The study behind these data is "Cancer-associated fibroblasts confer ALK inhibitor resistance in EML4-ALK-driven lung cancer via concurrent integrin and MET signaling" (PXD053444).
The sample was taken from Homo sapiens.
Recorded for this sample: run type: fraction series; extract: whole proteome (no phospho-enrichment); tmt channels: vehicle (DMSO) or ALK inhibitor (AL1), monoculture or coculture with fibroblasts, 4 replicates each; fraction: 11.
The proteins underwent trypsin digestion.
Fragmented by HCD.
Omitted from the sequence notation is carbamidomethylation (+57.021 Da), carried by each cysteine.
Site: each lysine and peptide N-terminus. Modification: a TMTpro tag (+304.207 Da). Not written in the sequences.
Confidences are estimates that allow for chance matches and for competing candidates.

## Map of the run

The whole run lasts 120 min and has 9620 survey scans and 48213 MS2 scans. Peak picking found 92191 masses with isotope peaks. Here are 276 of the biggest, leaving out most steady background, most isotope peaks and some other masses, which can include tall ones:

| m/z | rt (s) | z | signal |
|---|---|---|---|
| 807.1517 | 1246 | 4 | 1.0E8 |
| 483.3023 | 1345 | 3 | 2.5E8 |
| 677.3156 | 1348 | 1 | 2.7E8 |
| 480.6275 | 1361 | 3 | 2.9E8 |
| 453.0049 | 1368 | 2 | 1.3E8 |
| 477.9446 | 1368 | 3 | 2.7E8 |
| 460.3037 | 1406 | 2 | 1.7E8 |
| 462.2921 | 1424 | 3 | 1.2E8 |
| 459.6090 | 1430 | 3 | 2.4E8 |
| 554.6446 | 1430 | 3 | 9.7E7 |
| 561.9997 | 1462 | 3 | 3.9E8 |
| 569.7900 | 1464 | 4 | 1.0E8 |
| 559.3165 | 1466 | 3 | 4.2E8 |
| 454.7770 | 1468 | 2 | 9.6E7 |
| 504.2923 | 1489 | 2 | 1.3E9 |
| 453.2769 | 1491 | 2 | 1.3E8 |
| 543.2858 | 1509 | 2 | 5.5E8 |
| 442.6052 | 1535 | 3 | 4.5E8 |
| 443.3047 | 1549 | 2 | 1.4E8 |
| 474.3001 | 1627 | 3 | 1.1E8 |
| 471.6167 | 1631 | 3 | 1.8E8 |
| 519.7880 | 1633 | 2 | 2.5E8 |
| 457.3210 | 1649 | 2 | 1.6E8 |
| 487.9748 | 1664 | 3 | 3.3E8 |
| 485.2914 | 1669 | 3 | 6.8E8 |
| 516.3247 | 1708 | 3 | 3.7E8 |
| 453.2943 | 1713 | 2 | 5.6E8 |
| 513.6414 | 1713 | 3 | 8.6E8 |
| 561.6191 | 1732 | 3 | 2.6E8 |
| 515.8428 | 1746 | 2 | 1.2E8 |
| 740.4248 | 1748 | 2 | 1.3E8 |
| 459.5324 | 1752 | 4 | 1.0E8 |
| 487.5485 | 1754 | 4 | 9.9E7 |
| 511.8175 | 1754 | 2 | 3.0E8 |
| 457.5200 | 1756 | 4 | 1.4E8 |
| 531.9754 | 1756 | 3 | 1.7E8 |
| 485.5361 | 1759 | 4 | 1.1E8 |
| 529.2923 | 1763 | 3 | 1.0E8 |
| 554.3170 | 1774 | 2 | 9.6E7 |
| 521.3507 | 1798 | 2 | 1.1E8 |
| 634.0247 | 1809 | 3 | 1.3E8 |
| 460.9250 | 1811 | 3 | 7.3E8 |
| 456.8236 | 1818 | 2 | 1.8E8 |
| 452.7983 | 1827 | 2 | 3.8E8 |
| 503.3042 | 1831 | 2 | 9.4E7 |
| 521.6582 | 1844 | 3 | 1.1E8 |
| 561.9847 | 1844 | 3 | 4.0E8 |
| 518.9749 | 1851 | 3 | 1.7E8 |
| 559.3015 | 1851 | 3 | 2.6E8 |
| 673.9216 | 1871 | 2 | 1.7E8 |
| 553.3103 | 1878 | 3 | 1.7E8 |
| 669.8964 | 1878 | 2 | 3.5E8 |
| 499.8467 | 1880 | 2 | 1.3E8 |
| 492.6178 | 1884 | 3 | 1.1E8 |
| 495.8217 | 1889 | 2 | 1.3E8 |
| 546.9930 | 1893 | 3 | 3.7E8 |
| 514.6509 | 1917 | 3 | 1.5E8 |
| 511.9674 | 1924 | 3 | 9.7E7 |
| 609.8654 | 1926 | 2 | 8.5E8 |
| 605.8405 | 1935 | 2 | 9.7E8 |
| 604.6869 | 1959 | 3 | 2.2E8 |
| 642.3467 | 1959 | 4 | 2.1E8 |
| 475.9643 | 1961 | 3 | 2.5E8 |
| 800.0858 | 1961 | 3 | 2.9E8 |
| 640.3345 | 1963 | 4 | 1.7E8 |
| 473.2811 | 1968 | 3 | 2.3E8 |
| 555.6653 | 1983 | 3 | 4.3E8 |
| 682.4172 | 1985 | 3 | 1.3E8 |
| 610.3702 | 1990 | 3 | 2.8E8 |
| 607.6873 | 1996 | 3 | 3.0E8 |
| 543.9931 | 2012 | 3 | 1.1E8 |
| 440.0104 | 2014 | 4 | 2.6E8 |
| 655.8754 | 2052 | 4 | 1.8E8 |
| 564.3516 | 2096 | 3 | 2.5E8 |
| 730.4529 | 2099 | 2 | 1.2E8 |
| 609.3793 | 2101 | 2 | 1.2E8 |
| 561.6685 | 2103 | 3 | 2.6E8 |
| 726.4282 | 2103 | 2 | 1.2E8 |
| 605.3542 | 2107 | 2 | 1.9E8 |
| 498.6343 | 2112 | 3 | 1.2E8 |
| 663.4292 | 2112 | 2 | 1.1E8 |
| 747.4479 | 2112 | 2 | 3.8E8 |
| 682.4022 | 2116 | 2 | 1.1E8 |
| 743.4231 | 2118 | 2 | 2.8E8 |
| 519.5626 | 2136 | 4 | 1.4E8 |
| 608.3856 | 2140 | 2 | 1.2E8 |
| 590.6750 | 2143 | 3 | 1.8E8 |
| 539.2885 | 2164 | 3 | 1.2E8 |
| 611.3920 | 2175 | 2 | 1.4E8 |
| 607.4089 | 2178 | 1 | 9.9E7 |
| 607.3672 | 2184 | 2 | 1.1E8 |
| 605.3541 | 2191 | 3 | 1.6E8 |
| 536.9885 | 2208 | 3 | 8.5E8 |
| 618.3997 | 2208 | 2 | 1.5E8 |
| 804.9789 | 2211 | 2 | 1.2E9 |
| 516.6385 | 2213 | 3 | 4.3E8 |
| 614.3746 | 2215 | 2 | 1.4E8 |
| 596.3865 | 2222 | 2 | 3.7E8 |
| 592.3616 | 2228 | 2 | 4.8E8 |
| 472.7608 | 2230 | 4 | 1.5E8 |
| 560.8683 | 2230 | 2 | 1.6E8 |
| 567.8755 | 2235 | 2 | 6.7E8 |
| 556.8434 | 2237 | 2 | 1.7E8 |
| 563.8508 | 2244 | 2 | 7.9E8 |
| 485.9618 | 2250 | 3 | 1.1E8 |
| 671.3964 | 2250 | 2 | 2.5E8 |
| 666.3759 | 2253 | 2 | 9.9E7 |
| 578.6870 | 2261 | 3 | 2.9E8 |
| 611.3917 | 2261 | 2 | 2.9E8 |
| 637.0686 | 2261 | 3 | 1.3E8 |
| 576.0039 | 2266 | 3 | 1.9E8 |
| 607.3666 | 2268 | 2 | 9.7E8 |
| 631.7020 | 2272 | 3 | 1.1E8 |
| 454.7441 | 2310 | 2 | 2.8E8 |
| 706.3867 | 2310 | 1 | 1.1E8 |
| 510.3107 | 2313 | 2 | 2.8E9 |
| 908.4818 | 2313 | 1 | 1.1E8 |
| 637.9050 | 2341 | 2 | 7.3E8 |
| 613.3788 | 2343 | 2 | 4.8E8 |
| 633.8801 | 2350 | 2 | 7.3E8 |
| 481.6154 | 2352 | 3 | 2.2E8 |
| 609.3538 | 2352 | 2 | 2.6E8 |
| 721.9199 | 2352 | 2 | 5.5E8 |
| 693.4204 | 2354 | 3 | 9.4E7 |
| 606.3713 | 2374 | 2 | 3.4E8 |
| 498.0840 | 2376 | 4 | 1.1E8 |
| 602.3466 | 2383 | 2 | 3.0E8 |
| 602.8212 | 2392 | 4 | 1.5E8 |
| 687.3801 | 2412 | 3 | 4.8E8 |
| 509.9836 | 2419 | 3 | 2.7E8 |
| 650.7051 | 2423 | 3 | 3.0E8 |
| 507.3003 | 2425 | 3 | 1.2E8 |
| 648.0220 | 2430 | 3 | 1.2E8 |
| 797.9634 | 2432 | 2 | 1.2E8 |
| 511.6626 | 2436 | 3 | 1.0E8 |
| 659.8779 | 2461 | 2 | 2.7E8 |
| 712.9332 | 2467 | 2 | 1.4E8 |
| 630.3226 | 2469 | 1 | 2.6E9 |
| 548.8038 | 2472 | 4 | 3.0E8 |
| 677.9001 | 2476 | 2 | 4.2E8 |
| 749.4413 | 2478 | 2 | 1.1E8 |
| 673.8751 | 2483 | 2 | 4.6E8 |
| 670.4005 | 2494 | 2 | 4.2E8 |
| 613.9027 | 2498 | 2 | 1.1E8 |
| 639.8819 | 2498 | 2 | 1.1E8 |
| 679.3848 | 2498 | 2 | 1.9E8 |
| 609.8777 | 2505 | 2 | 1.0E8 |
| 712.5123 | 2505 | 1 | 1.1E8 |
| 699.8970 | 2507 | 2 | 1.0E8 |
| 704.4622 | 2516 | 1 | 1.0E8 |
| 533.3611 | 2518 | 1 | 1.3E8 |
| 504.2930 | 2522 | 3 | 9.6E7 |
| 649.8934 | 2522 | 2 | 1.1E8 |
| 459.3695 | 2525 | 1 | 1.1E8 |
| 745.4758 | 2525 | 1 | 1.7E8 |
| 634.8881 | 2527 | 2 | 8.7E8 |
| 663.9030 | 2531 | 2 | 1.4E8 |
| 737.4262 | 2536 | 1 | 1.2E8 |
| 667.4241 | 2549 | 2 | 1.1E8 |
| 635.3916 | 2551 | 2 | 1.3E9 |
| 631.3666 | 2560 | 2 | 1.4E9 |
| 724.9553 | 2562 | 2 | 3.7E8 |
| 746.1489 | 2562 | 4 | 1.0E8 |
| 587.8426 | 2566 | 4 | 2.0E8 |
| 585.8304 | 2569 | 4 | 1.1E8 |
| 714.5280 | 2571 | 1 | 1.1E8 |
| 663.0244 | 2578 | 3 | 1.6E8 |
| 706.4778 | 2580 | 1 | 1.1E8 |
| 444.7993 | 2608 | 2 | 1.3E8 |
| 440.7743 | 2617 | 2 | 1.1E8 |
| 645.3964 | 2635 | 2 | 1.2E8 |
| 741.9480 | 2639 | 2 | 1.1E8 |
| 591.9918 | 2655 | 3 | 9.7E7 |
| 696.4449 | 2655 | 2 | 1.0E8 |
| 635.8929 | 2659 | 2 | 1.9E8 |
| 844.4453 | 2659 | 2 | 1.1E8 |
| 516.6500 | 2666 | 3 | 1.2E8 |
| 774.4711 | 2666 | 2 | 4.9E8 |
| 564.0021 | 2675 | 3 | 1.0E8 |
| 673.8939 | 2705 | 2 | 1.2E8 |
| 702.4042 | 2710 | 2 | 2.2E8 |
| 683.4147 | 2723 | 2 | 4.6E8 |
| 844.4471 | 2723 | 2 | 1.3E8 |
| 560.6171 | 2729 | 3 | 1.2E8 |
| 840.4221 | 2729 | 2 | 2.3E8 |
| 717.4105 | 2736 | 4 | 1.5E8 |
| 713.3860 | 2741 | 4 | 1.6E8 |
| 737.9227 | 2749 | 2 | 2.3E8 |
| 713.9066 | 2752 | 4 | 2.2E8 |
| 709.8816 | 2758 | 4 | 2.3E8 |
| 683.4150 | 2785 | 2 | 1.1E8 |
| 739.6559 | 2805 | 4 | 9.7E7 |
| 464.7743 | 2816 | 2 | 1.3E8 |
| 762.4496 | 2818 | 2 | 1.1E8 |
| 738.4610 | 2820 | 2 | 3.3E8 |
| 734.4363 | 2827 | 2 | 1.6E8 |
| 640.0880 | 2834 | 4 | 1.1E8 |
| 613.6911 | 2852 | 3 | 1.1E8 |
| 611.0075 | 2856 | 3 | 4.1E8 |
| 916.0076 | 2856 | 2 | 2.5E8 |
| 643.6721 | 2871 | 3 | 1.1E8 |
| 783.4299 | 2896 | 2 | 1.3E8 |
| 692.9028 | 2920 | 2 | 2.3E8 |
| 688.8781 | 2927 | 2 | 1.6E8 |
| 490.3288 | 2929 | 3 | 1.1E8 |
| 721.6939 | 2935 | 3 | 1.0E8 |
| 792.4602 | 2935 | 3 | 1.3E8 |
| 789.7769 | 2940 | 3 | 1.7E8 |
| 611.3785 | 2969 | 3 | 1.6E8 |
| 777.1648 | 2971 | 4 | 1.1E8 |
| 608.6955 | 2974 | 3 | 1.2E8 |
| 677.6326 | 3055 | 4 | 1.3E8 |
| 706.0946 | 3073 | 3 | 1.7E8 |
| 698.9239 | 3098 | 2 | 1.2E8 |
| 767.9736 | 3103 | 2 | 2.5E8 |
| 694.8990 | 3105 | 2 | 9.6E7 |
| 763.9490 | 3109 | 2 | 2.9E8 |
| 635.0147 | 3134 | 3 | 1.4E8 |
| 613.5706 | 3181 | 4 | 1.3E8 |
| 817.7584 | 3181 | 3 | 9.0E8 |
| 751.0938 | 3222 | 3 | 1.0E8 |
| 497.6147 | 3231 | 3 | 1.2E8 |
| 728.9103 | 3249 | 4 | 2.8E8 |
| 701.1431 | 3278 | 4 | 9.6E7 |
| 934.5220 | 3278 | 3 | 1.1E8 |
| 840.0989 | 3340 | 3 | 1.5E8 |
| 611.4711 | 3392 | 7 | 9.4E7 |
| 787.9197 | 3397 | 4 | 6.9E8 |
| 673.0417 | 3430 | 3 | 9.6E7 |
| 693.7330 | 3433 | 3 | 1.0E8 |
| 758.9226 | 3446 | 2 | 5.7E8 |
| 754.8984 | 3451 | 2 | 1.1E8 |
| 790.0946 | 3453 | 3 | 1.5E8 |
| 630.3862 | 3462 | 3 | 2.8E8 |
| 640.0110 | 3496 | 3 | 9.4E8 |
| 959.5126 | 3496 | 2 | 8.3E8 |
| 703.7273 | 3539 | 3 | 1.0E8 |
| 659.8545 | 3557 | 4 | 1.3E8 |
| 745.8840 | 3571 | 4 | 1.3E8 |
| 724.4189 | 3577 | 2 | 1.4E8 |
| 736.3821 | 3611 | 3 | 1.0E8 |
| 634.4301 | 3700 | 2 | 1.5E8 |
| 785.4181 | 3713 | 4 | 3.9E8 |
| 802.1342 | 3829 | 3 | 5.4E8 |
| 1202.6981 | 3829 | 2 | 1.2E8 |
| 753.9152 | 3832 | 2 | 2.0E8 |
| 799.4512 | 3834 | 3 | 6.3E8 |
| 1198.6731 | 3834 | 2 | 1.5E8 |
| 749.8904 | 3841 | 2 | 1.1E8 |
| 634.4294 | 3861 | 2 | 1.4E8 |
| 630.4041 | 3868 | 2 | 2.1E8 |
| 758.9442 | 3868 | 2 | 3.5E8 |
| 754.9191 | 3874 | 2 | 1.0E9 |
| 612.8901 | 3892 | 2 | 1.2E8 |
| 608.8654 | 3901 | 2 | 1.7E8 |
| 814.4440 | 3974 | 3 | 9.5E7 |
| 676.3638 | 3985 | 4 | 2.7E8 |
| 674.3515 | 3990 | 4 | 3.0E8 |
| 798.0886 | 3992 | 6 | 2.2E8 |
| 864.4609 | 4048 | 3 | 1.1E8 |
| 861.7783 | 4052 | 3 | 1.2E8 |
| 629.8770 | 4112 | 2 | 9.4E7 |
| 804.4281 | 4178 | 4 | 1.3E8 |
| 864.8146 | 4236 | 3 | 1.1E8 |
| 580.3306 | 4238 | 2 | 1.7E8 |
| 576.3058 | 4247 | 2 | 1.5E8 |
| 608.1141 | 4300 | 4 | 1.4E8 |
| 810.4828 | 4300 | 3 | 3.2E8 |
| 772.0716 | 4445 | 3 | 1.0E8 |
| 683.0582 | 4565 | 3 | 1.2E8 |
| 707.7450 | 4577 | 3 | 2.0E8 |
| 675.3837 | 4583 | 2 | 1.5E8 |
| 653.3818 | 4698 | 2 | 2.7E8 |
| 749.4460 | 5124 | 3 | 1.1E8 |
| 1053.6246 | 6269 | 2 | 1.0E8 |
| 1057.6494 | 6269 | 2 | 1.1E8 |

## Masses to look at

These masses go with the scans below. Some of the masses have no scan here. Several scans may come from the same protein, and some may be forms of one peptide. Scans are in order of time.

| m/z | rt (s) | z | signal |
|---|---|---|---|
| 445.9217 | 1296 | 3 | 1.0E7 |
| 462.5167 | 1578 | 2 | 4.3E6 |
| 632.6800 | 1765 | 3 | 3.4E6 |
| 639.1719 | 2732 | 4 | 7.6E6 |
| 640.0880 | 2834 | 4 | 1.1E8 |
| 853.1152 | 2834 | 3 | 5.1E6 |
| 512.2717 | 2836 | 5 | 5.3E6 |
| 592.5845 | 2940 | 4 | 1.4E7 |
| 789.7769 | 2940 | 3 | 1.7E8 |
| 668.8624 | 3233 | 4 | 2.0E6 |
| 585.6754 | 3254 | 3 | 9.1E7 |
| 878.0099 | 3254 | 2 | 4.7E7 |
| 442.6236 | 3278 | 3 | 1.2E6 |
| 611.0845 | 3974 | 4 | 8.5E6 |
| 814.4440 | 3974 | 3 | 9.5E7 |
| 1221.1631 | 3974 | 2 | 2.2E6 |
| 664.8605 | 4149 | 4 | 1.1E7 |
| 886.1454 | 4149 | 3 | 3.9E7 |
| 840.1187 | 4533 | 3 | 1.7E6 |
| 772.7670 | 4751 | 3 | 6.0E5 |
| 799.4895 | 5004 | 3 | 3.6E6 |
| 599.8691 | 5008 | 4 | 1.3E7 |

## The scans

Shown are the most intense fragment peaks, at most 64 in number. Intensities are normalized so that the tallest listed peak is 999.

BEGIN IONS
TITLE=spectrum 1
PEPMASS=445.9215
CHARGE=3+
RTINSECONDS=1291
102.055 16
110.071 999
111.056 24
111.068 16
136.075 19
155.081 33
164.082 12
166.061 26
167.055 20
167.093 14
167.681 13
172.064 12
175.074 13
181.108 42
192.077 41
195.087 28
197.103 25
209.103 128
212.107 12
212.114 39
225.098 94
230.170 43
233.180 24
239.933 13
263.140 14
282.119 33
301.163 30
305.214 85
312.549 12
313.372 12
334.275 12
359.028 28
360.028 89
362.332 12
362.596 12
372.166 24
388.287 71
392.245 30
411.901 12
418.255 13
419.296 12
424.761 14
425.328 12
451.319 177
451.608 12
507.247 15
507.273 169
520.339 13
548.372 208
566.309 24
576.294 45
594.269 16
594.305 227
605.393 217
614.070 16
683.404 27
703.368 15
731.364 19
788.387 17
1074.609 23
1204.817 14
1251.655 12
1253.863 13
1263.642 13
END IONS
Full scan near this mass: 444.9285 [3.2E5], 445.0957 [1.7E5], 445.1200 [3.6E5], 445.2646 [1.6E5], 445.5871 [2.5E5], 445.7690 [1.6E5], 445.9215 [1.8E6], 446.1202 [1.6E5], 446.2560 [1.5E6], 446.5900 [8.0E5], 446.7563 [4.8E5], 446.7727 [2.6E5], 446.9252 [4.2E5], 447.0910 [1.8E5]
Best match: SDSHGPK (firm)
Source protein: Cytoskeleton-associated protein 4 (CKAP4, Q07065)
Peak labels:
y1	451.319
y2	548.372
y3	605.393
b1	392.245
b2	507.273
b3	594.305
b4	731.364
b5	788.387
b3-H2O	576.294
a3	566.309
a4	703.368
int(GP)	155.081
int(HG-CO)	167.093
int(HG)	195.087
int(SH-CO)	197.103
int(SH)	225.098
int(SHG)	282.119
immonium H	110.071
whole tag	305.214

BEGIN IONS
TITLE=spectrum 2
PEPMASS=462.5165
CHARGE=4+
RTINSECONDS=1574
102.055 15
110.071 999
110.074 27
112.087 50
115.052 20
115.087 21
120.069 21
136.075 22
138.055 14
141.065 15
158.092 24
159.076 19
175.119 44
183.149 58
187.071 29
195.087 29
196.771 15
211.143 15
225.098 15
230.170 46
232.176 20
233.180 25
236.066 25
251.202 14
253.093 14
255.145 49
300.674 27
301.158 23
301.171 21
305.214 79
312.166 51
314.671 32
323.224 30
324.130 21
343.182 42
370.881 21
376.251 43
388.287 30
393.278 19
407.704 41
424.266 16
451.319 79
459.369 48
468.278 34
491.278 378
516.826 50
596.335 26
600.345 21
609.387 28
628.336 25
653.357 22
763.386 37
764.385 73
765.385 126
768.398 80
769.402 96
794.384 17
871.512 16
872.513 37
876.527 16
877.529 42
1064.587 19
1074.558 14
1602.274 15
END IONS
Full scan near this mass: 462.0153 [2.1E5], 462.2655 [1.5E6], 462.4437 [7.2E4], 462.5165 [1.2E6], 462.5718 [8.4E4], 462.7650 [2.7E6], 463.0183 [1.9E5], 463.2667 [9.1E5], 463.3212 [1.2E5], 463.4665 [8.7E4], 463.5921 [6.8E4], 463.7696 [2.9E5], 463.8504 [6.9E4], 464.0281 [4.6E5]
Best match: ADHGEPIGRGTK with an M+1 precursor (firm)
Source protein: Heat shock protein HSP 90-beta (HSP90AB1, P08238) (or a close relative)
Peak labels:
y1	451.319
y3	609.387
y7^2	516.826
b1	376.251
b2	491.278
b3	628.336
b3^2	314.671
b4^2	343.182
b5^2	407.704
a3	600.345
int(GT-H2O)	141.065
int(GT)	159.076
int(PI-CO)	183.149
int(GE)	187.071
int(HG)	195.087
int(PI)	211.143
int(DH-CO)	225.098
int(DH)	253.093
int(HGE)	324.130
int(PIGR)	424.266
immonium E	102.055
immonium H	110.071
immonium R-NH3	112.087
whole tag	305.214

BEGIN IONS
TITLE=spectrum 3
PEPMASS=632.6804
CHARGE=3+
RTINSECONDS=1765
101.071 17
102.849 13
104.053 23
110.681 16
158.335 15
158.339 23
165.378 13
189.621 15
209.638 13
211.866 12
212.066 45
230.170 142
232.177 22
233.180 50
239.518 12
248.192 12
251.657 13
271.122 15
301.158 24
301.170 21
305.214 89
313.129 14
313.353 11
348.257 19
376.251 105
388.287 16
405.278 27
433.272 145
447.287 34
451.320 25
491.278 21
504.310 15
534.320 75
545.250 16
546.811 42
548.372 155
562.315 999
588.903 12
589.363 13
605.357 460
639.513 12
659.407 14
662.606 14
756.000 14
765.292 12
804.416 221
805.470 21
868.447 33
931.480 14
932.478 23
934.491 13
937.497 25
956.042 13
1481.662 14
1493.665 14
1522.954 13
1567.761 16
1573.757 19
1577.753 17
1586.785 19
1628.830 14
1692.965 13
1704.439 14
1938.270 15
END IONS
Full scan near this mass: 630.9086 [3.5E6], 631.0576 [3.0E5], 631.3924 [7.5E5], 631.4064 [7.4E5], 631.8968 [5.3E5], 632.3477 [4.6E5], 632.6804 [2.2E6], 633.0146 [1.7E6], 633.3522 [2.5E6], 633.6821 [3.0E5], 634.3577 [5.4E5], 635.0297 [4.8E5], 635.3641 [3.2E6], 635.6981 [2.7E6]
Best match: AAGQGDMRQEPK (firm)
Source protein: High mobility group nucleosome-binding domain-containing protein 5 (HMGN5, P82970)
Peak labels:
y1	451.320
y2	548.372
y4	805.470
y6^2	546.811
b1	376.251
b2	447.287
b3	504.310
b6	804.416
y3-H2O	659.407
a1	348.257
immonium Q	101.071
immonium M	104.053
whole tag	305.214

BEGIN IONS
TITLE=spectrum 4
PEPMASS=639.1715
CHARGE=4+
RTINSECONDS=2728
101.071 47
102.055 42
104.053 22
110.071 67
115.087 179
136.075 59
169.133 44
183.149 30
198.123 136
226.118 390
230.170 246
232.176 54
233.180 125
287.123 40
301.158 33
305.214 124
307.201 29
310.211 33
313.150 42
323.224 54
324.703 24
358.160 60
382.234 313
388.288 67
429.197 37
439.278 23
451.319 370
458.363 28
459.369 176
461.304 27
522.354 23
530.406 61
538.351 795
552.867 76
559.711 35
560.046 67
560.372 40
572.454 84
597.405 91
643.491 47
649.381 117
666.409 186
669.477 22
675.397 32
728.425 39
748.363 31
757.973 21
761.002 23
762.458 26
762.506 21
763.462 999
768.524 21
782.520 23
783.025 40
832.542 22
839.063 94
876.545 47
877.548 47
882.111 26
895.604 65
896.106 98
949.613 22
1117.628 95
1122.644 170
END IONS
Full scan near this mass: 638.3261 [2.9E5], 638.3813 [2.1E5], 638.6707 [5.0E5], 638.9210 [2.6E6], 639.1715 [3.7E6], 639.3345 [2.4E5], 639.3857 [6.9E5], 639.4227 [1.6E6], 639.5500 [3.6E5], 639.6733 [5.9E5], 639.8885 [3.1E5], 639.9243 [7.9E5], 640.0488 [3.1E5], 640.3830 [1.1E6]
Best match: KKPTPVLLPQSK with an M+1 precursor (firm)
Source protein: Translocation protein SEC63 homolog (SEC63, Q9UGP8)
Peak labels:
y1	451.319
y2	538.351
y3	666.409
y4	763.462
y4^2	382.234
y5	876.545
b6^2	782.520
b7^2	839.063
b7^3	559.711
b8^2	895.604
b8^3	597.405
y3-NH3	649.381
y3-H2O^2	324.703
int(PQ-CO)	198.123
int(PQ)	226.118
int(PVL)	310.211
int(PQS)	313.150
immonium Q	101.071
whole tag	305.214
b7^3+i	560.046
b6^2+i	783.025
y5+i	877.548
b8^2+i	896.106

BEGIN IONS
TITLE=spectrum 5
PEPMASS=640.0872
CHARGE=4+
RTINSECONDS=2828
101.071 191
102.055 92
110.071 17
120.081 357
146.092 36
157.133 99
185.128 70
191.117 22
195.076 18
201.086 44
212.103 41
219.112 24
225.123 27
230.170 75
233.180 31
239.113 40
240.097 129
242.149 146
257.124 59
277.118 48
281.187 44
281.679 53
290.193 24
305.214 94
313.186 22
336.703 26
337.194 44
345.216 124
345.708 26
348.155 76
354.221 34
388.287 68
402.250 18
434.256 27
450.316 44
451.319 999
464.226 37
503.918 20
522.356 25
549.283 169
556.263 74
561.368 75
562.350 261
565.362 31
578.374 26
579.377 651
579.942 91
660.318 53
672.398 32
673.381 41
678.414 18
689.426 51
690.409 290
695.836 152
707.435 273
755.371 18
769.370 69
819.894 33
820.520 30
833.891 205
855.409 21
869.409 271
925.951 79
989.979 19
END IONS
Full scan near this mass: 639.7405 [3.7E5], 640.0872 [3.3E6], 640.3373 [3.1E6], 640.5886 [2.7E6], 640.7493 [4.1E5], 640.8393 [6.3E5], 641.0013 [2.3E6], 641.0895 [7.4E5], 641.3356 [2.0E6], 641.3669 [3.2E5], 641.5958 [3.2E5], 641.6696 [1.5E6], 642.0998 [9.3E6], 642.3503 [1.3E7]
Best match: EDGGFRHSEAFEALQQK (firm)
Source protein: Cytoskeleton-associated protein 4 (CKAP4, Q07065)
Peak labels:
y1	451.319
y2	579.377
y2^2	290.193
y3	707.435
y3^2	354.221
y4	820.520
b1	434.256
b2	549.283
b9^2	660.318
b10^2	695.836
b10^3	464.226
b11^2	769.370
b12^2	833.891
b12^3	556.263
b13^2	869.409
b13^3	579.942
b14^2	925.951
b15^2	989.979
y2-H2O	561.368
y2-NH3	562.350
y2-NH3^2	281.679
y3-H2O	689.426
y3-NH3	690.409
y3-NH3^2	345.708
y4-NH3^2	402.250
int(AL-CO)	157.133
int(AL)	185.128
int(AF-CO)	191.117
int(EA)	201.086
int(AF)	219.112
int(LQ)	242.149
int(QQ)	257.124
int(FE)	277.118
int(ALQ)	313.186
int(EAF)	348.155
immonium Q	101.071
immonium E	102.055
immonium H	110.071
immonium F	120.081
whole tag	305.214

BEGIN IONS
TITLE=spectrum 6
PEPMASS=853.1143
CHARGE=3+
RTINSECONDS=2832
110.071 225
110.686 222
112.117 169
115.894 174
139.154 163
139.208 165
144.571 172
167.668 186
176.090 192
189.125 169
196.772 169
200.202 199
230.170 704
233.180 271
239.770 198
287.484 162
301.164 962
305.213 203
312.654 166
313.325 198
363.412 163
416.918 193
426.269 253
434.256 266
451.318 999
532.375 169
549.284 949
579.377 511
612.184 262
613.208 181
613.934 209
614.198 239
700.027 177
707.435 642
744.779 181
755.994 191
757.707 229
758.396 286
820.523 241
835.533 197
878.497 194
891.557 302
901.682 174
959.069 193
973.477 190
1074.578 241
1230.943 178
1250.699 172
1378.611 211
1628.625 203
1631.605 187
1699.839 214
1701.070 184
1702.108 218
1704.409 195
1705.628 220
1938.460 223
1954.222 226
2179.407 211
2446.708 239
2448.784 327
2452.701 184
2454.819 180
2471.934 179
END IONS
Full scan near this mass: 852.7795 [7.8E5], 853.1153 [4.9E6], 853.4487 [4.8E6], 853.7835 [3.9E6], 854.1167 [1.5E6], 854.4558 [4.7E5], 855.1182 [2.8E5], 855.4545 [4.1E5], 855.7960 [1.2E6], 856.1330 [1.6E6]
The same neutral mass as scan 5, at another charge and at about the same time. The peaks in common include scan 5's b1, b2, y1, y2, y3 and y4.
Best match: EDGGFRHSEAFEALQQK (good)
Source protein: Cytoskeleton-associated protein 4 (CKAP4, Q07065)
Peak labels:
y1	451.318
y2	579.377
y3	707.435
y4	820.523
y5	891.557
b1	434.256
b2	549.284
immonium H	110.071
whole tag	305.213

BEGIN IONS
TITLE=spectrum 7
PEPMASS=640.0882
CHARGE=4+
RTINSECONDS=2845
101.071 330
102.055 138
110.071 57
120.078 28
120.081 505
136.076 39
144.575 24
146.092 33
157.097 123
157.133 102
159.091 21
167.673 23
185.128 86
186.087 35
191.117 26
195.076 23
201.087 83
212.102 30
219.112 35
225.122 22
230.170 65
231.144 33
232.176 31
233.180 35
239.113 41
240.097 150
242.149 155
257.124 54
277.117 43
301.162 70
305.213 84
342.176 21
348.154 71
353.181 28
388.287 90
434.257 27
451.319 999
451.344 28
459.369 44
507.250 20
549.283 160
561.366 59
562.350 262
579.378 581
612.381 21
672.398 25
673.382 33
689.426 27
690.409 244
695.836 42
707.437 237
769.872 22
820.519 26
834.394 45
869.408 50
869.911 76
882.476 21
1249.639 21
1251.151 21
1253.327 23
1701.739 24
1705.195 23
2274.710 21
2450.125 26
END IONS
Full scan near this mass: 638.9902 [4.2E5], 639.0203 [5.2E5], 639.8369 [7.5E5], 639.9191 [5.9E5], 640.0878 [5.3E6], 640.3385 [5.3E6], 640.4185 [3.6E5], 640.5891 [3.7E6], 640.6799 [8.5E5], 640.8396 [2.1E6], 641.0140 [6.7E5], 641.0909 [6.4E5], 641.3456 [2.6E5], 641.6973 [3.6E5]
Same neutral mass as scan 6, at another charge and at about the same time. Shared peaks include scan 6's b1, b2, y1, y2, y3 and y4.
Best match: EDGGFRHSEAFEALQQK (good)
Source protein: Cytoskeleton-associated protein 4 (CKAP4, Q07065)
Peak labels:
y1	451.319
y2	579.378
y3	707.437
y4	820.519
b1	434.257
b2	549.283
b10^2	695.836
b13^2	869.408
y2-H2O	561.366
y2-NH3	562.350
y3-H2O	689.426
y3-NH3	690.409
int(AL-CO)	157.133
int(AL)	185.128
int(AF-CO)	191.117
int(EA)	201.087
int(AF)	219.112
int(LQ)	242.149
int(QQ)	257.124
int(FE)	277.117
int(EAF)	348.154
immonium Q	101.071
immonium E	102.055
immonium H	110.071
immonium F	120.081
whole tag	305.213
b13^2+i	869.911

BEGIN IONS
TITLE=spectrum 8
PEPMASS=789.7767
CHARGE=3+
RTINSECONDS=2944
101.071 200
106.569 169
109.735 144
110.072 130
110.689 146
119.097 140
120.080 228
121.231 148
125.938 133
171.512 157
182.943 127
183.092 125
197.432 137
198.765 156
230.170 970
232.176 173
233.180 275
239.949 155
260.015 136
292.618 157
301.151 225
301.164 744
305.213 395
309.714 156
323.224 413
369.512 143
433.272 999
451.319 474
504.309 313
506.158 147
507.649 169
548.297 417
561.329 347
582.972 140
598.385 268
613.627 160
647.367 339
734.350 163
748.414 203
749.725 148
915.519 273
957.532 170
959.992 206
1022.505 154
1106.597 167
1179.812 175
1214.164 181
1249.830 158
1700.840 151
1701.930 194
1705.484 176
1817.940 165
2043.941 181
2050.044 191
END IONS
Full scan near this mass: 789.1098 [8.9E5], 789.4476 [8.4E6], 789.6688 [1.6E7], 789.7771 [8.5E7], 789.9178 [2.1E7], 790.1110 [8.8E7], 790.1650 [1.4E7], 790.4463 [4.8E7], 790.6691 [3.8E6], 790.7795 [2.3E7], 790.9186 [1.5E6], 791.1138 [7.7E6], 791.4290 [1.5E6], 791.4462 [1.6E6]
Best match: QAGPASVPLRTEEEFK (good)
Source protein: Protein disulfide-isomerase A3 (PDIA3, P30101)
Peak labels:
y1	451.319
y2	598.385
b1	433.272
b2	504.309
b3	561.329
b7	915.519
immonium Q	101.071
immonium F	120.080
whole tag	305.213

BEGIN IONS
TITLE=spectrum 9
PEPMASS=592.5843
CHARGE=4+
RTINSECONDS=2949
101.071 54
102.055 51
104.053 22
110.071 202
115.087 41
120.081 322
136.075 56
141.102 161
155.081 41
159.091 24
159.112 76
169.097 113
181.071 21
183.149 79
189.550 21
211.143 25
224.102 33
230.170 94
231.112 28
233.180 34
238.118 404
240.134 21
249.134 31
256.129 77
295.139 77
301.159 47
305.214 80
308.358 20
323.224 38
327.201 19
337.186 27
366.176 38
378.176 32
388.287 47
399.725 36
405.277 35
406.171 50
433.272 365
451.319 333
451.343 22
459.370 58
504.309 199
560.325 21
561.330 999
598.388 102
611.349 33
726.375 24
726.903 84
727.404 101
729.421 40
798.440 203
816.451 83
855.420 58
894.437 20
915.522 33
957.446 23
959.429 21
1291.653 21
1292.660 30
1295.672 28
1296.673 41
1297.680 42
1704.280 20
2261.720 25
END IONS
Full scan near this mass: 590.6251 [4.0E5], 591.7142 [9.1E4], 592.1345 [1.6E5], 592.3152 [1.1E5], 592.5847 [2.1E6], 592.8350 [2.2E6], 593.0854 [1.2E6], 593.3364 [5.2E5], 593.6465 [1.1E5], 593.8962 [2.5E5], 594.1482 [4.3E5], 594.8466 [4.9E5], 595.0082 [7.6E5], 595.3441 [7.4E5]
Same neutral mass as scan 8, in a different charge state and at about the same time. Shared peaks include that scan's b1, b2, b3, b7, y1 and y2.
Best match: QAGPASVPLRTEEEFK (firm)
Source protein: Protein disulfide-isomerase A3 (PDIA3, P30101)
Peak labels:
y1	451.319
y2	598.388
y9^2	726.903
b1	433.272
b2	504.309
b3	561.330
b5	729.421
b6	816.451
b7	915.522
b6-H2O	798.440
a1	405.277
int(PA-CO)	141.102
int(GP)	155.081
int(PA)	169.097
int(PL-CO)	183.149
int(PL)	211.143
int(PAS-H2O)	238.118
int(PAS)	256.129
int(PLRTEE)	726.375
immonium Q	101.071
immonium E	102.055
immonium F	120.081
whole tag	305.214
y9^2+i	727.404

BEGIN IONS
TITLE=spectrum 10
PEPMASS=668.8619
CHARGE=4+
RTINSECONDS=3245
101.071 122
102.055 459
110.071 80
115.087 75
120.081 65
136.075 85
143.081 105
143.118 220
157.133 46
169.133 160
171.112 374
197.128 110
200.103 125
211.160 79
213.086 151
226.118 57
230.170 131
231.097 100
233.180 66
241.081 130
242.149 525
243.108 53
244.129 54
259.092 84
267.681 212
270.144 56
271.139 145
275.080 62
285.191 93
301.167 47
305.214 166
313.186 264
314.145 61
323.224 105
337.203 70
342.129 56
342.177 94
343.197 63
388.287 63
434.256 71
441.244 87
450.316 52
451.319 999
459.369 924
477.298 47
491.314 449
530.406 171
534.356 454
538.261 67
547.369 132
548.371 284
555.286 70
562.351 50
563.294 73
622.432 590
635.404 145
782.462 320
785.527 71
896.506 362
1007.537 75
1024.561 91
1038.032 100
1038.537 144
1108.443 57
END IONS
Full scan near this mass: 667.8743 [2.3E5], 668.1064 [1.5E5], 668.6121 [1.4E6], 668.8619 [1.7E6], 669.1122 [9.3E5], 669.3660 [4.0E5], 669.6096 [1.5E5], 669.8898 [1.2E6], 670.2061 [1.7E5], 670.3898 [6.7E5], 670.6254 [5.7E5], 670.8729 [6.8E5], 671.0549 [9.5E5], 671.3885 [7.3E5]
Best match: EECPAVRLITLEEEM(+15.99)TK (tentative)
Source protein: Protein disulfide-isomerase (P4HB, P07237), if the peptide is right
Peak labels:
y1	451.319
b1	434.256
b2	563.294
y2-H2O	534.356
y2-H2O^2	267.681
y3-CH4SO	635.404
immonium E	102.055
whole tag	305.214

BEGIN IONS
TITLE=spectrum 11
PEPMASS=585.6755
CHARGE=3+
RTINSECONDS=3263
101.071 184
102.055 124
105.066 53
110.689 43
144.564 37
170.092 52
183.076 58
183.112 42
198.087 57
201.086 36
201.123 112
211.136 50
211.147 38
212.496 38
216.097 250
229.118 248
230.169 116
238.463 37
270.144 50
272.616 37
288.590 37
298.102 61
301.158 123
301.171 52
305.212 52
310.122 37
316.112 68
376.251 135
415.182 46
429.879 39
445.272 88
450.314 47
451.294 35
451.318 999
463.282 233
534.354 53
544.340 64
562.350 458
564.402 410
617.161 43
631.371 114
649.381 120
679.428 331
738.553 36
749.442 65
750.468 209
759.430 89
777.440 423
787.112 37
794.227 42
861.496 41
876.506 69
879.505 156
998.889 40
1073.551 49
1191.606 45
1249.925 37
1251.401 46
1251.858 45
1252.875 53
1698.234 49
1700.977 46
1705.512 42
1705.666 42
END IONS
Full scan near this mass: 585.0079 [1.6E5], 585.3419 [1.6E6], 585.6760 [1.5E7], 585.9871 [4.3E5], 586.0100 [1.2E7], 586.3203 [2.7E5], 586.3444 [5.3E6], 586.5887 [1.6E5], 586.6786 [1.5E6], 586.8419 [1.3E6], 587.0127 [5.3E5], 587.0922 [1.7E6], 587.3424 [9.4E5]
Best match: ASVSQVEADLK (firm)
Source protein: Cytoskeleton-associated protein 4 (CKAP4, Q07065)
Peak labels:
y1	451.318
y2	564.402
y3	679.428
y4	750.468
y5	879.505
b1	376.251
b2	463.282
b3	562.350
b4	649.381
b5	777.440
b6	876.506
b9	1191.606
y5-H2O	861.496
b2-H2O	445.272
b3-H2O	544.340
b4-H2O	631.371
b5-H2O	759.430
a3	534.354
a5	749.442
int(EA-H2O)	183.076
int(SQ-H2O)	198.087
int(EA)	201.086
int(VE-CO)	201.123
int(SQ)	216.097
int(VE)	229.118
int(EAD-H2O)	298.102
int(EAD)	316.112
int(VEAD)	415.182
immonium Q	101.071
immonium E	102.055
whole tag	305.212

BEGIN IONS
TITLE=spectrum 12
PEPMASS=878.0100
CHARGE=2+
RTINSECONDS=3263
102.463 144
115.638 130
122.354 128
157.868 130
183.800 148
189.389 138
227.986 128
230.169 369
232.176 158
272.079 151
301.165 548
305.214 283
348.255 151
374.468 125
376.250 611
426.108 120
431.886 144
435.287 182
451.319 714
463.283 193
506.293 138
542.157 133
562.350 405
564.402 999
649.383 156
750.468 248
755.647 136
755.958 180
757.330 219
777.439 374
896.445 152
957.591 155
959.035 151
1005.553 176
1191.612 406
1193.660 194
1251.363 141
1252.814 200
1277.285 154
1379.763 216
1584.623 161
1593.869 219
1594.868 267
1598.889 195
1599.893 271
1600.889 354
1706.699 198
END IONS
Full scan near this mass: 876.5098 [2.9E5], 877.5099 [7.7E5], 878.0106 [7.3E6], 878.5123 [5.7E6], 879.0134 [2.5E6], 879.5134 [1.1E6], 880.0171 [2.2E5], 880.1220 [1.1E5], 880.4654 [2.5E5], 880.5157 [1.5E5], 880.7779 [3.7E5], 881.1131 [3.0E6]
Same neutral mass as scan 11, at another charge and at about the same time. Shared peaks include that scan's b2, b3, b4, b5, b9, y1, y2 and y4.
Best match: ASVSQVEADLK (firm)
Source protein: Cytoskeleton-associated protein 4 (CKAP4, Q07065)
Peak labels:
y1	451.319
y2	564.402
y4	750.468
y8	1193.660
y10	1379.763
b1	376.250
b2	463.283
b3	562.350
b4	649.383
b5	777.439
b7	1005.553
b9	1191.612
a1	348.255
a2	435.287
whole tag	305.214

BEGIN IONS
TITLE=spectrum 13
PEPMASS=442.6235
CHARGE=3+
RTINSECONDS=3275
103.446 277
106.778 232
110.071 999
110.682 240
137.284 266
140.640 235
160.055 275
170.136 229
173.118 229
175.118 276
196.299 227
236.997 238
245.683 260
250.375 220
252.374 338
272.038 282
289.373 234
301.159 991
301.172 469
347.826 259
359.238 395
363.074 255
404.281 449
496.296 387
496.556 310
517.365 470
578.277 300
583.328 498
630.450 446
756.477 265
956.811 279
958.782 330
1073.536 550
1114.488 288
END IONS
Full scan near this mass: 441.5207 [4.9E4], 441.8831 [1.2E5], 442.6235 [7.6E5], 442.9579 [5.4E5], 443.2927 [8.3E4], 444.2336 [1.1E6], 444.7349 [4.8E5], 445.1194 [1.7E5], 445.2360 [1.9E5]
Best match: VLLLSHLAR (firm)
Source protein: Translocation protein SEC63 homolog (SEC63, Q9UGP8)
Peak labels:
y1	175.118
y3	359.238
y4	496.296
y5	583.328
b1	404.281
b2	517.365
b3	630.450
immonium H	110.071

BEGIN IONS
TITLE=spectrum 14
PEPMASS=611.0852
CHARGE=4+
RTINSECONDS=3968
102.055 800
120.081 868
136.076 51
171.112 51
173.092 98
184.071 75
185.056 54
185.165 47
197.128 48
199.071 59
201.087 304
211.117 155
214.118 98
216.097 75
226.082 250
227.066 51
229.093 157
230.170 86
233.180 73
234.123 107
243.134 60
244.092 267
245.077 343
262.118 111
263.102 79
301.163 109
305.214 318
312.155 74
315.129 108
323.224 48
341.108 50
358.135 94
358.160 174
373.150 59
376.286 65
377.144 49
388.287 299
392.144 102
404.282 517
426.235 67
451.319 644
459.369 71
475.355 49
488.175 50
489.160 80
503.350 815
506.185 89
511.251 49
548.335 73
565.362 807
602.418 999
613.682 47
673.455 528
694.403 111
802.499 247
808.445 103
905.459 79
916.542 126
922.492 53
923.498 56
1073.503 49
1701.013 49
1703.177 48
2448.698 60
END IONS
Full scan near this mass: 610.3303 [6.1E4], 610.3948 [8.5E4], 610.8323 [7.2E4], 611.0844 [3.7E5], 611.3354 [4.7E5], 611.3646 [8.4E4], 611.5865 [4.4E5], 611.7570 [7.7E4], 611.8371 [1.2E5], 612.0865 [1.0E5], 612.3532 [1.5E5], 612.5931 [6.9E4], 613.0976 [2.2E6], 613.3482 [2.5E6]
Best match: VVVAENFDEIVNNENK (firm)
Source protein: Protein disulfide-isomerase A3 (PDIA3, P30101)
Peak labels:
y1	451.319
y2	565.362
y3	694.403
y4	808.445
y5	922.492
b1	404.282
b2	503.350
b3	602.418
b4	673.455
b5	802.499
b6	916.542
y2-NH3	548.335
y5-NH3	905.459
a1	376.286
a2	475.355
int(VA)	171.112
int(AE-CO)	173.092
int(AE)	201.087
int(VN)	214.118
int(EN-CO)	216.097
int(EN-H2O)	226.082
int(DE-H2O)	227.066
int(NN)	229.093
int(NF-CO)	234.123
int(EI)	243.134
int(EN)	244.092
int(DE)	245.077
int(NF)	262.118
int(FD)	263.102
int(AEN)	315.129
int(NNE)	358.135
int(DEI)	358.160
int(NFD)	377.144
int(FDE)	392.144
int(ENFD)	506.185
immonium E	102.055
immonium F	120.081
whole tag	305.214
y5+i	923.498

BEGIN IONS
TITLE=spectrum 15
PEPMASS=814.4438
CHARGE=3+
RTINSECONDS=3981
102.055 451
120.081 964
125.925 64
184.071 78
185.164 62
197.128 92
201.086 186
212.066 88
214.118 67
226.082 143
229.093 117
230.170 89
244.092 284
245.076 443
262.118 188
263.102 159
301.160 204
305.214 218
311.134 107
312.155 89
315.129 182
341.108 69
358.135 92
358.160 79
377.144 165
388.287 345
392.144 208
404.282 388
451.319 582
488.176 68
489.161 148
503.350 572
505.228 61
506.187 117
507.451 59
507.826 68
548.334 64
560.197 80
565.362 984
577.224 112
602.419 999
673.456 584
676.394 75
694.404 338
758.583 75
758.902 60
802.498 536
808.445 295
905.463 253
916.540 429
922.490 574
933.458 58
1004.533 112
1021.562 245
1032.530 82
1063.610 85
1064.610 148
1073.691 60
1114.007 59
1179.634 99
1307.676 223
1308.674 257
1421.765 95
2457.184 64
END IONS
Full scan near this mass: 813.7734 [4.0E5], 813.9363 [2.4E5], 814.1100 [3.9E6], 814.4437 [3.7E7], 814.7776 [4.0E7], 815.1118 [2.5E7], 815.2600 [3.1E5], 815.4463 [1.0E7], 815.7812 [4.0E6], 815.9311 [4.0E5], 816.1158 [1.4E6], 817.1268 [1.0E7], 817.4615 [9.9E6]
Same neutral mass as scan 14, in a different charge state and at about the same time. Shared peaks include scan 14's b4, b5, b6, y1, y2, y3, y4 and y5.
Best match: VVVAENFDEIVNNENK (firm)
Source protein: Protein disulfide-isomerase A3 (PDIA3, P30101)
Peak labels:
y1	451.319
y2	565.362
y3	694.404
y4	808.445
y5	922.490
y6	1021.562
b1	404.282
b2	503.350
b3	602.419
b4	673.456
b5	802.498
b6	916.540
b7	1063.610
b9	1307.676
y2-NH3	548.334
y3-H2O	676.394
y5-NH3	905.463
y6-NH3	1004.533
int(AE)	201.086
int(VN)	214.118
int(EN-H2O)	226.082
int(NN)	229.093
int(EN)	244.092
int(DE)	245.076
int(NF)	262.118
int(FD)	263.102
int(AEN)	315.129
int(NNE)	358.135
int(DEI)	358.160
int(NFD)	377.144
int(FDE)	392.144
int(FDEI)	505.228
int(ENFD)	506.187
immonium E	102.055
immonium F	120.081
whole tag	305.214
b9+i	1308.674

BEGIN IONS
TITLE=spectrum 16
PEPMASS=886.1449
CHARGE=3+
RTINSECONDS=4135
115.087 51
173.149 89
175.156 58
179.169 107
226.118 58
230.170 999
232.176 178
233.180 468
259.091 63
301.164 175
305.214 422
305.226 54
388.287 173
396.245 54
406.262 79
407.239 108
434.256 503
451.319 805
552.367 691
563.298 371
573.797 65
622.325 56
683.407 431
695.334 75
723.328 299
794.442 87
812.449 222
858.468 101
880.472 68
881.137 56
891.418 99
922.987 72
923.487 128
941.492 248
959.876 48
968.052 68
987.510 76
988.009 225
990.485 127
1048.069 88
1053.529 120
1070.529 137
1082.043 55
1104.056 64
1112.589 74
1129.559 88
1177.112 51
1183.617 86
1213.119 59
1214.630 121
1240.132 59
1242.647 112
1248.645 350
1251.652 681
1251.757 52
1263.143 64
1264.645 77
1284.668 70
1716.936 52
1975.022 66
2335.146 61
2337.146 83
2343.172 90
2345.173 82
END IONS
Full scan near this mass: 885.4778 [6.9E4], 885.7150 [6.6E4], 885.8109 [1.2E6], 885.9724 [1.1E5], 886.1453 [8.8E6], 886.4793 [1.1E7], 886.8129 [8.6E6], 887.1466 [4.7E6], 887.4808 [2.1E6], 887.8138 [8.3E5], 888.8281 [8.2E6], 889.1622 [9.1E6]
Best match: EECPAVRLITLEEEMTK (firm)
Source protein: Protein disulfide-isomerase (P4HB, P07237)
Peak labels:
y1	451.319
y2	552.367
y3	683.407
y4	812.449
y5	941.492
y6	1070.529
y7	1183.617
y8	1284.668
b1	434.256
b2	563.298
b3	723.328
b5	891.418
b6	990.485
b7^2	573.797
b12^2	858.468
b13^2	922.987
b14^2	987.510
y4-H2O	794.442
y5-H2O	923.487
b7-NH3	1129.559
b8-NH3	1242.647
a1	406.262
a3	695.334
parent-NH3^3	880.472
int(EE)	259.091
whole tag	305.214

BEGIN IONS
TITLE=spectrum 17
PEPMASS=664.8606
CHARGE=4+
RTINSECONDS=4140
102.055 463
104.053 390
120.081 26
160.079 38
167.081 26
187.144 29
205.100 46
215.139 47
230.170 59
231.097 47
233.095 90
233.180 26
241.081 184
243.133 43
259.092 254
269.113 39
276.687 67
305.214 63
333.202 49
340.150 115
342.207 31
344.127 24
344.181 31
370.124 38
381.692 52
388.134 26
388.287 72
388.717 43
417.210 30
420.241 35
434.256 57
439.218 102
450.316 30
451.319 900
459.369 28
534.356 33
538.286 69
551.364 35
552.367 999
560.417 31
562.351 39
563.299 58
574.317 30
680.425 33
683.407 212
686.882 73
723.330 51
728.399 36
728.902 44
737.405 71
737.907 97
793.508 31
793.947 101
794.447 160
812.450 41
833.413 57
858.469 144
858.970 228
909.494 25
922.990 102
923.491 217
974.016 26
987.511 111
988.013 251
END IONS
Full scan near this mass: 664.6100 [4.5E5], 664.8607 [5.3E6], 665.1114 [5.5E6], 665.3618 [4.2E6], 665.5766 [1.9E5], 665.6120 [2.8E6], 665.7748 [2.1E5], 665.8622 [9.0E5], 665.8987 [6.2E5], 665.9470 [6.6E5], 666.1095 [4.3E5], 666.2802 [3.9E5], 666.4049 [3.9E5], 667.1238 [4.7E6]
Same neutral mass as scan 16, at another charge and at about the same time. Recurring here: scan 16's b3, b12^2, b13^2, b14^2, y1, y2, y3 and y4.
Best match: EECPAVRLITLEEEMTK (firm)
Source protein: Protein disulfide-isomerase (P4HB, P07237)
Peak labels:
y1	451.319
y2	552.367
y2^2	276.687
y3	683.407
y3^2	342.207
y4	812.450
b1	434.256
b2	563.299
b3	723.330
b9^2	686.882
b10^2	737.405
b11^2	793.947
b12^2	858.469
b13^2	922.990
b14^2	987.511
y2-H2O	534.356
y3-H2O^2	333.202
y4-H2O	794.447
b10-H2O^2	728.399
int(IT-CO)	187.144
int(MT-CO)	205.100
int(IT)	215.139
int(EE-CO)	231.097
int(MT)	233.095
int(EE-H2O)	241.081
int(LE)	243.133
int(EE)	259.092
int(TLE)	344.181
int(EEE-H2O)	370.124
int(EEE)	388.134
immonium E	102.055
immonium M	104.053
whole tag	305.214
b10-H2O^2+i	728.902
b10^2+i	737.907
b12^2+i	858.970
b13^2+i	923.491
b14^2+i	988.013

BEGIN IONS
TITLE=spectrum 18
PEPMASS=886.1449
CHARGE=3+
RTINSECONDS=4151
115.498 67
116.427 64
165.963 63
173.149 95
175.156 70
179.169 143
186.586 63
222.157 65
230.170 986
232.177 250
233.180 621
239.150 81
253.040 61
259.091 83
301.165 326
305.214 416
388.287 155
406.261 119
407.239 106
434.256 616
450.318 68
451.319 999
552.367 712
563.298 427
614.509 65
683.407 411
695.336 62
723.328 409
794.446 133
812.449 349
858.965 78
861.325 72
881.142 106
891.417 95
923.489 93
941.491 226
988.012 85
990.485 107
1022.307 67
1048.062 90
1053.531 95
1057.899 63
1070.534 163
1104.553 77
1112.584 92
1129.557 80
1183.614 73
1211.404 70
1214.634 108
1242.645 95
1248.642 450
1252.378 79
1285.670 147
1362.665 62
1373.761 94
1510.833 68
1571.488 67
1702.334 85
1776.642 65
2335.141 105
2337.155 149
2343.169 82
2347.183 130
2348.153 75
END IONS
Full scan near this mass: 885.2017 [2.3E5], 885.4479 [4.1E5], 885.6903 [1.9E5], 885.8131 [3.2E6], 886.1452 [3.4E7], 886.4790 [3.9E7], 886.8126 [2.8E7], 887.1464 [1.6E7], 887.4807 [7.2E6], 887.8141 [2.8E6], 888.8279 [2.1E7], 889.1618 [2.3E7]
Same precursor as scan 16 and at about the same time. Recurring here: scan 16's b6, y1, y2, y3, y4, y5, y6 and y7.
Best match: EECPAVRLITLEEEMTK (firm)
Source protein: Protein disulfide-isomerase (P4HB, P07237)
Peak labels:
y1	451.319
y2	552.367
y3	683.407
y4	812.449
y5	941.491
y6	1070.534
y7	1183.614
y10	1510.833
b1	434.256
b2	563.298
b3	723.328
b5	891.417
b6	990.485
y4-H2O	794.446
y5-H2O	923.489
b7-NH3	1129.557
b8-NH3	1242.645
a1	406.261
a3	695.336
int(EE)	259.091
whole tag	305.214

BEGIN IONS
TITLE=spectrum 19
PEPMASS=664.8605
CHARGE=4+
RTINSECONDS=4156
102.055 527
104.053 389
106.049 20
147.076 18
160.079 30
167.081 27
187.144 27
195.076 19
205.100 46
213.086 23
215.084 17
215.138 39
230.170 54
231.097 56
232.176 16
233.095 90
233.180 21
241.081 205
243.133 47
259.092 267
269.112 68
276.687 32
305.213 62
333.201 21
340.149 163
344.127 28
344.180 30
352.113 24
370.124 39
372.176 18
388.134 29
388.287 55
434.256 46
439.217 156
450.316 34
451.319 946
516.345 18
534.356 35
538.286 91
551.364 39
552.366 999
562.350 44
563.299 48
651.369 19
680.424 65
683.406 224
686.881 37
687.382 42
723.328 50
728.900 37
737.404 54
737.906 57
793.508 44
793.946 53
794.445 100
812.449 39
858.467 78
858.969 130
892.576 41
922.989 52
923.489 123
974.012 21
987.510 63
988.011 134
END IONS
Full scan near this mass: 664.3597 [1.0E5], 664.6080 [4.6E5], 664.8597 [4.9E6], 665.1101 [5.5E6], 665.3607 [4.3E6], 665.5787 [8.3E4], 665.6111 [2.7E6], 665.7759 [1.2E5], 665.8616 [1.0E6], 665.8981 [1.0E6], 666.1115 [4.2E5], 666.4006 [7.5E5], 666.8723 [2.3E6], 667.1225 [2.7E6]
The same neutral mass as scan 16, in a different charge state and at about the same time. The peaks in common include scan 16's b3, b12^2, b13^2, b14^2, y1, y2, y3 and y4.
Best match: EECPAVRLITLEEEMTK (firm)
Source protein: Protein disulfide-isomerase (P4HB, P07237)
Peak labels:
y1	451.319
y2	552.366
y2^2	276.687
y3	683.406
y4	812.449
b1	434.256
b2	563.299
b3	723.328
b9^2	686.881
b10^2	737.404
b11^2	793.946
b12^2	858.467
b13^2	922.989
b14^2	987.510
y2-H2O	534.356
y3-H2O^2	333.201
y4-H2O	794.445
y5-H2O	923.489
int(IT-CO)	187.144
int(MT-CO)	205.100
int(MT-H2O)	215.084
int(IT)	215.138
int(EE-CO)	231.097
int(MT)	233.095
int(EE-H2O)	241.081
int(LE)	243.133
int(EE)	259.092
int(TLE)	344.180
int(EEE-H2O)	370.124
int(LEE)	372.176
int(EEE)	388.134
immonium E	102.055
immonium M	104.053
whole tag	305.213
b9^2+i	687.382
b10^2+i	737.906
b12^2+i	858.969
b14^2+i	988.011

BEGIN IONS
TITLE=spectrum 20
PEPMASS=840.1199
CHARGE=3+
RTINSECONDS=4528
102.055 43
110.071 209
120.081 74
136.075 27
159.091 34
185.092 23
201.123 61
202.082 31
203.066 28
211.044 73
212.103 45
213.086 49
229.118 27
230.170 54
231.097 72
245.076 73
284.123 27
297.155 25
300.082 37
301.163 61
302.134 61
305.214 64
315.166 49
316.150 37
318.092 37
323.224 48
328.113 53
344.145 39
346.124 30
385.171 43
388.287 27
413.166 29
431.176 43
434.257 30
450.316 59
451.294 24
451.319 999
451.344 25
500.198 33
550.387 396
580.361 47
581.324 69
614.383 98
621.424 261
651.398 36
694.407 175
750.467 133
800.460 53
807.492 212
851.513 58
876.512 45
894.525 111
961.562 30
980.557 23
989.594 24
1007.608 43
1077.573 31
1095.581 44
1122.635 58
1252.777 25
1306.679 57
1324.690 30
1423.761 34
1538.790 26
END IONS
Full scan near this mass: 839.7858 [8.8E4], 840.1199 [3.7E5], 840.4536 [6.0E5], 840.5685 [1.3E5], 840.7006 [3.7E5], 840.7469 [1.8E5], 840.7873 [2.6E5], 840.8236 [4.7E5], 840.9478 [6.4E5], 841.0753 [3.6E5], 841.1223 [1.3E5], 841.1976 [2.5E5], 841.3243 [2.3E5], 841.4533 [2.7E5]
Best match: EFLLSLDDSVDETEAVK (firm)
Source protein: Serrate RNA effector molecule homolog (SRRT, Q9BXP5)
Peak labels:
y1	451.319
y2	550.387
y3	621.424
y4	750.467
y5	851.513
y6	980.557
y7	1095.581
b1	434.257
b2	581.324
b3	694.407
b4	807.492
b5	894.525
b6	1007.608
b7	1122.635
b9	1324.690
b10	1423.761
b11	1538.790
y7-H2O	1077.573
b5-H2O	876.512
b6-H2O	989.594
b9-H2O	1306.679
int(LS)	201.123
int(DS)	203.066
int(ET-H2O)	213.086
int(LD)	229.118
int(ET)	231.097
int(DE)	245.076
int(DSV-H2O)	284.123
int(DDS-H2O)	300.082
int(DSV)	302.134
int(SLD)	316.150
int(DDS)	318.092
int(DET-H2O)	328.113
int(LDD)	344.145
int(DET)	346.124
int(SLDD)	431.176
immonium E	102.055
immonium F	120.081
whole tag	305.214

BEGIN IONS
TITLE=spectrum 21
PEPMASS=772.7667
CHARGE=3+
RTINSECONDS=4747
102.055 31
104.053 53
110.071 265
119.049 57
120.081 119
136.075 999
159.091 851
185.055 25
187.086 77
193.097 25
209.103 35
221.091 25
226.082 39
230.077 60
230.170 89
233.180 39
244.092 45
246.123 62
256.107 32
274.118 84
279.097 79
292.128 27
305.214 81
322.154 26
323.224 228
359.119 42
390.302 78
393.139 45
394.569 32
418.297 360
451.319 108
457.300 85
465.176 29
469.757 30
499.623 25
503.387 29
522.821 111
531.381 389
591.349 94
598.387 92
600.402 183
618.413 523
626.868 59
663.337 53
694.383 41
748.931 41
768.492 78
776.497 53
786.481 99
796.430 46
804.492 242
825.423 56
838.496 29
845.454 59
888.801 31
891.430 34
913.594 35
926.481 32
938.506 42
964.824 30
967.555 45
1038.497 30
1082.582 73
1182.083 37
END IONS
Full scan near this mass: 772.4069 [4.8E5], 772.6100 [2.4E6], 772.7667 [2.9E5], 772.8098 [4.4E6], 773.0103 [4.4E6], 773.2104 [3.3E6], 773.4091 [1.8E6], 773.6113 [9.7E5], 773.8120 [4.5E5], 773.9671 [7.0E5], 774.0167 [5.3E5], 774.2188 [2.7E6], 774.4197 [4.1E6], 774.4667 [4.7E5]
Best match: FGNAMLYGYQVGLFK (good)
Source protein: Serine beta-lactamase-like protein LACTB, mitochondrial (LACTB, P83111)
Peak labels:
y1	451.319
y2	598.387
y4	768.492
b4	694.383
b5	825.423
b6	938.506
immonium M	104.053
immonium F	120.081
immonium Y	136.075
whole tag	305.214

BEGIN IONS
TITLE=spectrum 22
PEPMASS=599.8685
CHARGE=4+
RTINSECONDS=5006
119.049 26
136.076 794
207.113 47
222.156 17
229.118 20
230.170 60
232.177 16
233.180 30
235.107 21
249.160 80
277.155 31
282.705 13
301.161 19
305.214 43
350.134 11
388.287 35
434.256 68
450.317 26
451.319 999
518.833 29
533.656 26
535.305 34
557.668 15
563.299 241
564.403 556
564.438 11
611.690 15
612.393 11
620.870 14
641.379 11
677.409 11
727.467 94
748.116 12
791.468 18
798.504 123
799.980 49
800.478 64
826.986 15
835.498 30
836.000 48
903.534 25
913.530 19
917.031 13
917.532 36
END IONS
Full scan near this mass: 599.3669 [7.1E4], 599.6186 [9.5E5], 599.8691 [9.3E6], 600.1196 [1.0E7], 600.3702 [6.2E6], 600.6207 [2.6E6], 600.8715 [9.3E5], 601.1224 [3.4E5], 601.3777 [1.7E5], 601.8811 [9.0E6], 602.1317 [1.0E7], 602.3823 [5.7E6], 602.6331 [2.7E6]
Best match: EEVRRILGLLDAYLK (firm)
Source protein: Elongation factor 1-gamma (EEF1G, P26641)
Peak labels:
y1	451.319
y2	564.403
y2^2	282.705
y3	727.467
y4	798.504
y5	913.530
b1	434.256
b2	563.299
b11^2	799.980
b11^3	533.656
b12^2	835.498
b13^2	917.031
b13^3	611.690
b8-NH3^2	620.870
b9-NH3^2	677.409
b11-NH3^2	791.468
b12-NH3^2	826.986
a2	535.305
int(AY-CO)	207.113
int(EV)	229.118
int(AY)	235.107
int(YL-CO)	249.160
int(YL)	277.155
int(DAY)	350.134
immonium Y	136.076
whole tag	305.214
b11^2+i	800.478
b12^2+i	836.000

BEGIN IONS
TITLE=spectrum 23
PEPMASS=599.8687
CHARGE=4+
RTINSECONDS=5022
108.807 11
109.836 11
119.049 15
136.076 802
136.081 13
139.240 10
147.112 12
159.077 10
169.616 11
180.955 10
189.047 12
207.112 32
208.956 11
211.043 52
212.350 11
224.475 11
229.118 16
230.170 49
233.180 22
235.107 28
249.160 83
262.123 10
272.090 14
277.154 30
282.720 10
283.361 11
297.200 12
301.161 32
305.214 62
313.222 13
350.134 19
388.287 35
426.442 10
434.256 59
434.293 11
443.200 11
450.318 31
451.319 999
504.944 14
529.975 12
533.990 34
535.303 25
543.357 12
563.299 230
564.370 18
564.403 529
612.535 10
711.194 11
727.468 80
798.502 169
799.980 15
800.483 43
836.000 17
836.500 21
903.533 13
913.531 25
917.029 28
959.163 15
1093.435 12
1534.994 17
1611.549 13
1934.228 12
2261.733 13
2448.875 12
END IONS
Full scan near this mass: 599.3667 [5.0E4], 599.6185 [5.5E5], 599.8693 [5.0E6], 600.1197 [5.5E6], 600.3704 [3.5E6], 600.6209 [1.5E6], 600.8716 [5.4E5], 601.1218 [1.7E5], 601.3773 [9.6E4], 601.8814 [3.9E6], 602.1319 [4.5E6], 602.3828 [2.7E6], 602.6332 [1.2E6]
The same precursor as scan 22 and at about the same time. Recurring here: scan 22's b2, b11^2, b13^2, y1, y2, y3, y4 and y5.
Best match: EEVRRILGLLDAYLK (firm)
Source protein: Elongation factor 1-gamma (EEF1G, P26641)
Peak labels:
y1	451.319
y2	564.403
y3	727.468
y4	798.502
y5	913.531
b1	434.256
b2	563.299
b11^2	799.980
b13^2	917.029
y1-NH3	434.293
a2	535.303
int(AY-CO)	207.112
int(EV)	229.118
int(AY)	235.107
int(YL-CO)	249.160
int(YL)	277.154
int(DAY)	350.134
immonium Y	136.076
whole tag	305.214

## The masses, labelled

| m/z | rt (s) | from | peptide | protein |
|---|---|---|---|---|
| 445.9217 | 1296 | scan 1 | SDSHGPK | CKAP4 |
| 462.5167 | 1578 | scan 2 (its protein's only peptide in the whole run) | ADHGEPIGRGTK with an M+1 precursor | HSP90AB1 (or a close relative) (rests on one peptide) |
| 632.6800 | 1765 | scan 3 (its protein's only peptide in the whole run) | AAGQGDMRQEPK | HMGN5 (rests on one peptide) |
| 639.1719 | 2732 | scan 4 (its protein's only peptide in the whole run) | KKPTPVLLPQSK with an M+1 precursor | SEC63 (rests on one peptide) |
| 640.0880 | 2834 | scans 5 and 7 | EDGGFRHSEAFEALQQK | CKAP4 |
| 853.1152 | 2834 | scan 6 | EDGGFRHSEAFEALQQK | CKAP4 |
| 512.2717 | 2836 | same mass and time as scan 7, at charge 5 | EDGGFRHSEAFEALQQK | CKAP4 |
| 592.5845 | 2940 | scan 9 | QAGPASVPLRTEEEFK | PDIA3 |
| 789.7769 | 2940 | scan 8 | QAGPASVPLRTEEEFK | PDIA3 |
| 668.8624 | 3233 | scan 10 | EECPAVRLITLEEEM(+15.99)TK (uncertain) | P4HB, if the peptide is right |
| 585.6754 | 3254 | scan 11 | ASVSQVEADLK | CKAP4 |
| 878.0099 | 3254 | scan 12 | ASVSQVEADLK | CKAP4 |
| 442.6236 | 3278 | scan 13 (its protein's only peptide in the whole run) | VLLLSHLAR | SEC63 (rests on one peptide) |
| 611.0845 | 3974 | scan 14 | VVVAENFDEIVNNENK | PDIA3 |
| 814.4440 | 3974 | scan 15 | VVVAENFDEIVNNENK | PDIA3 |
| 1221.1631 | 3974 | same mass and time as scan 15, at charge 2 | VVVAENFDEIVNNENK | PDIA3 |
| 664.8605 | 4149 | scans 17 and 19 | EECPAVRLITLEEEMTK | P4HB |
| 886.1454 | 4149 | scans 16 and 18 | EECPAVRLITLEEEMTK | P4HB |
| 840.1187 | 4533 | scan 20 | EFLLSLDDSVDETEAVK | SRRT |
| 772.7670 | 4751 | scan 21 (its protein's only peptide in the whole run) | FGNAMLYGYQVGLFK | LACTB (rests on one peptide) |
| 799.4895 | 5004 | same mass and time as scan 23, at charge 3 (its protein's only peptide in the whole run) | EEVRRILGLLDAYLK | EEF1G (rests on one peptide) |
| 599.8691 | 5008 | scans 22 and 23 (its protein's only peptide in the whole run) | EEVRRILGLLDAYLK | EEF1G (rests on one peptide) |

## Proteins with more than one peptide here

- Scans 1, 5, 6, 7, 11 and 12: 3 peptides of Cytoskeleton-associated protein 4 (CKAP4, Q07065). These scans cover residues 382-405 and 541-551 of its 602 residues.
- Scans 4 and 13: 2 peptides of Translocation protein SEC63 homolog (SEC63, Q9UGP8). These scans cover residues 303-311 and 534-545 of its 760 residues.
- Scans 8, 9, 14 and 15: 2 peptides of Protein disulfide-isomerase A3 (PDIA3, P30101). These scans cover residues 131-146 and 380-395 of its 505 residues.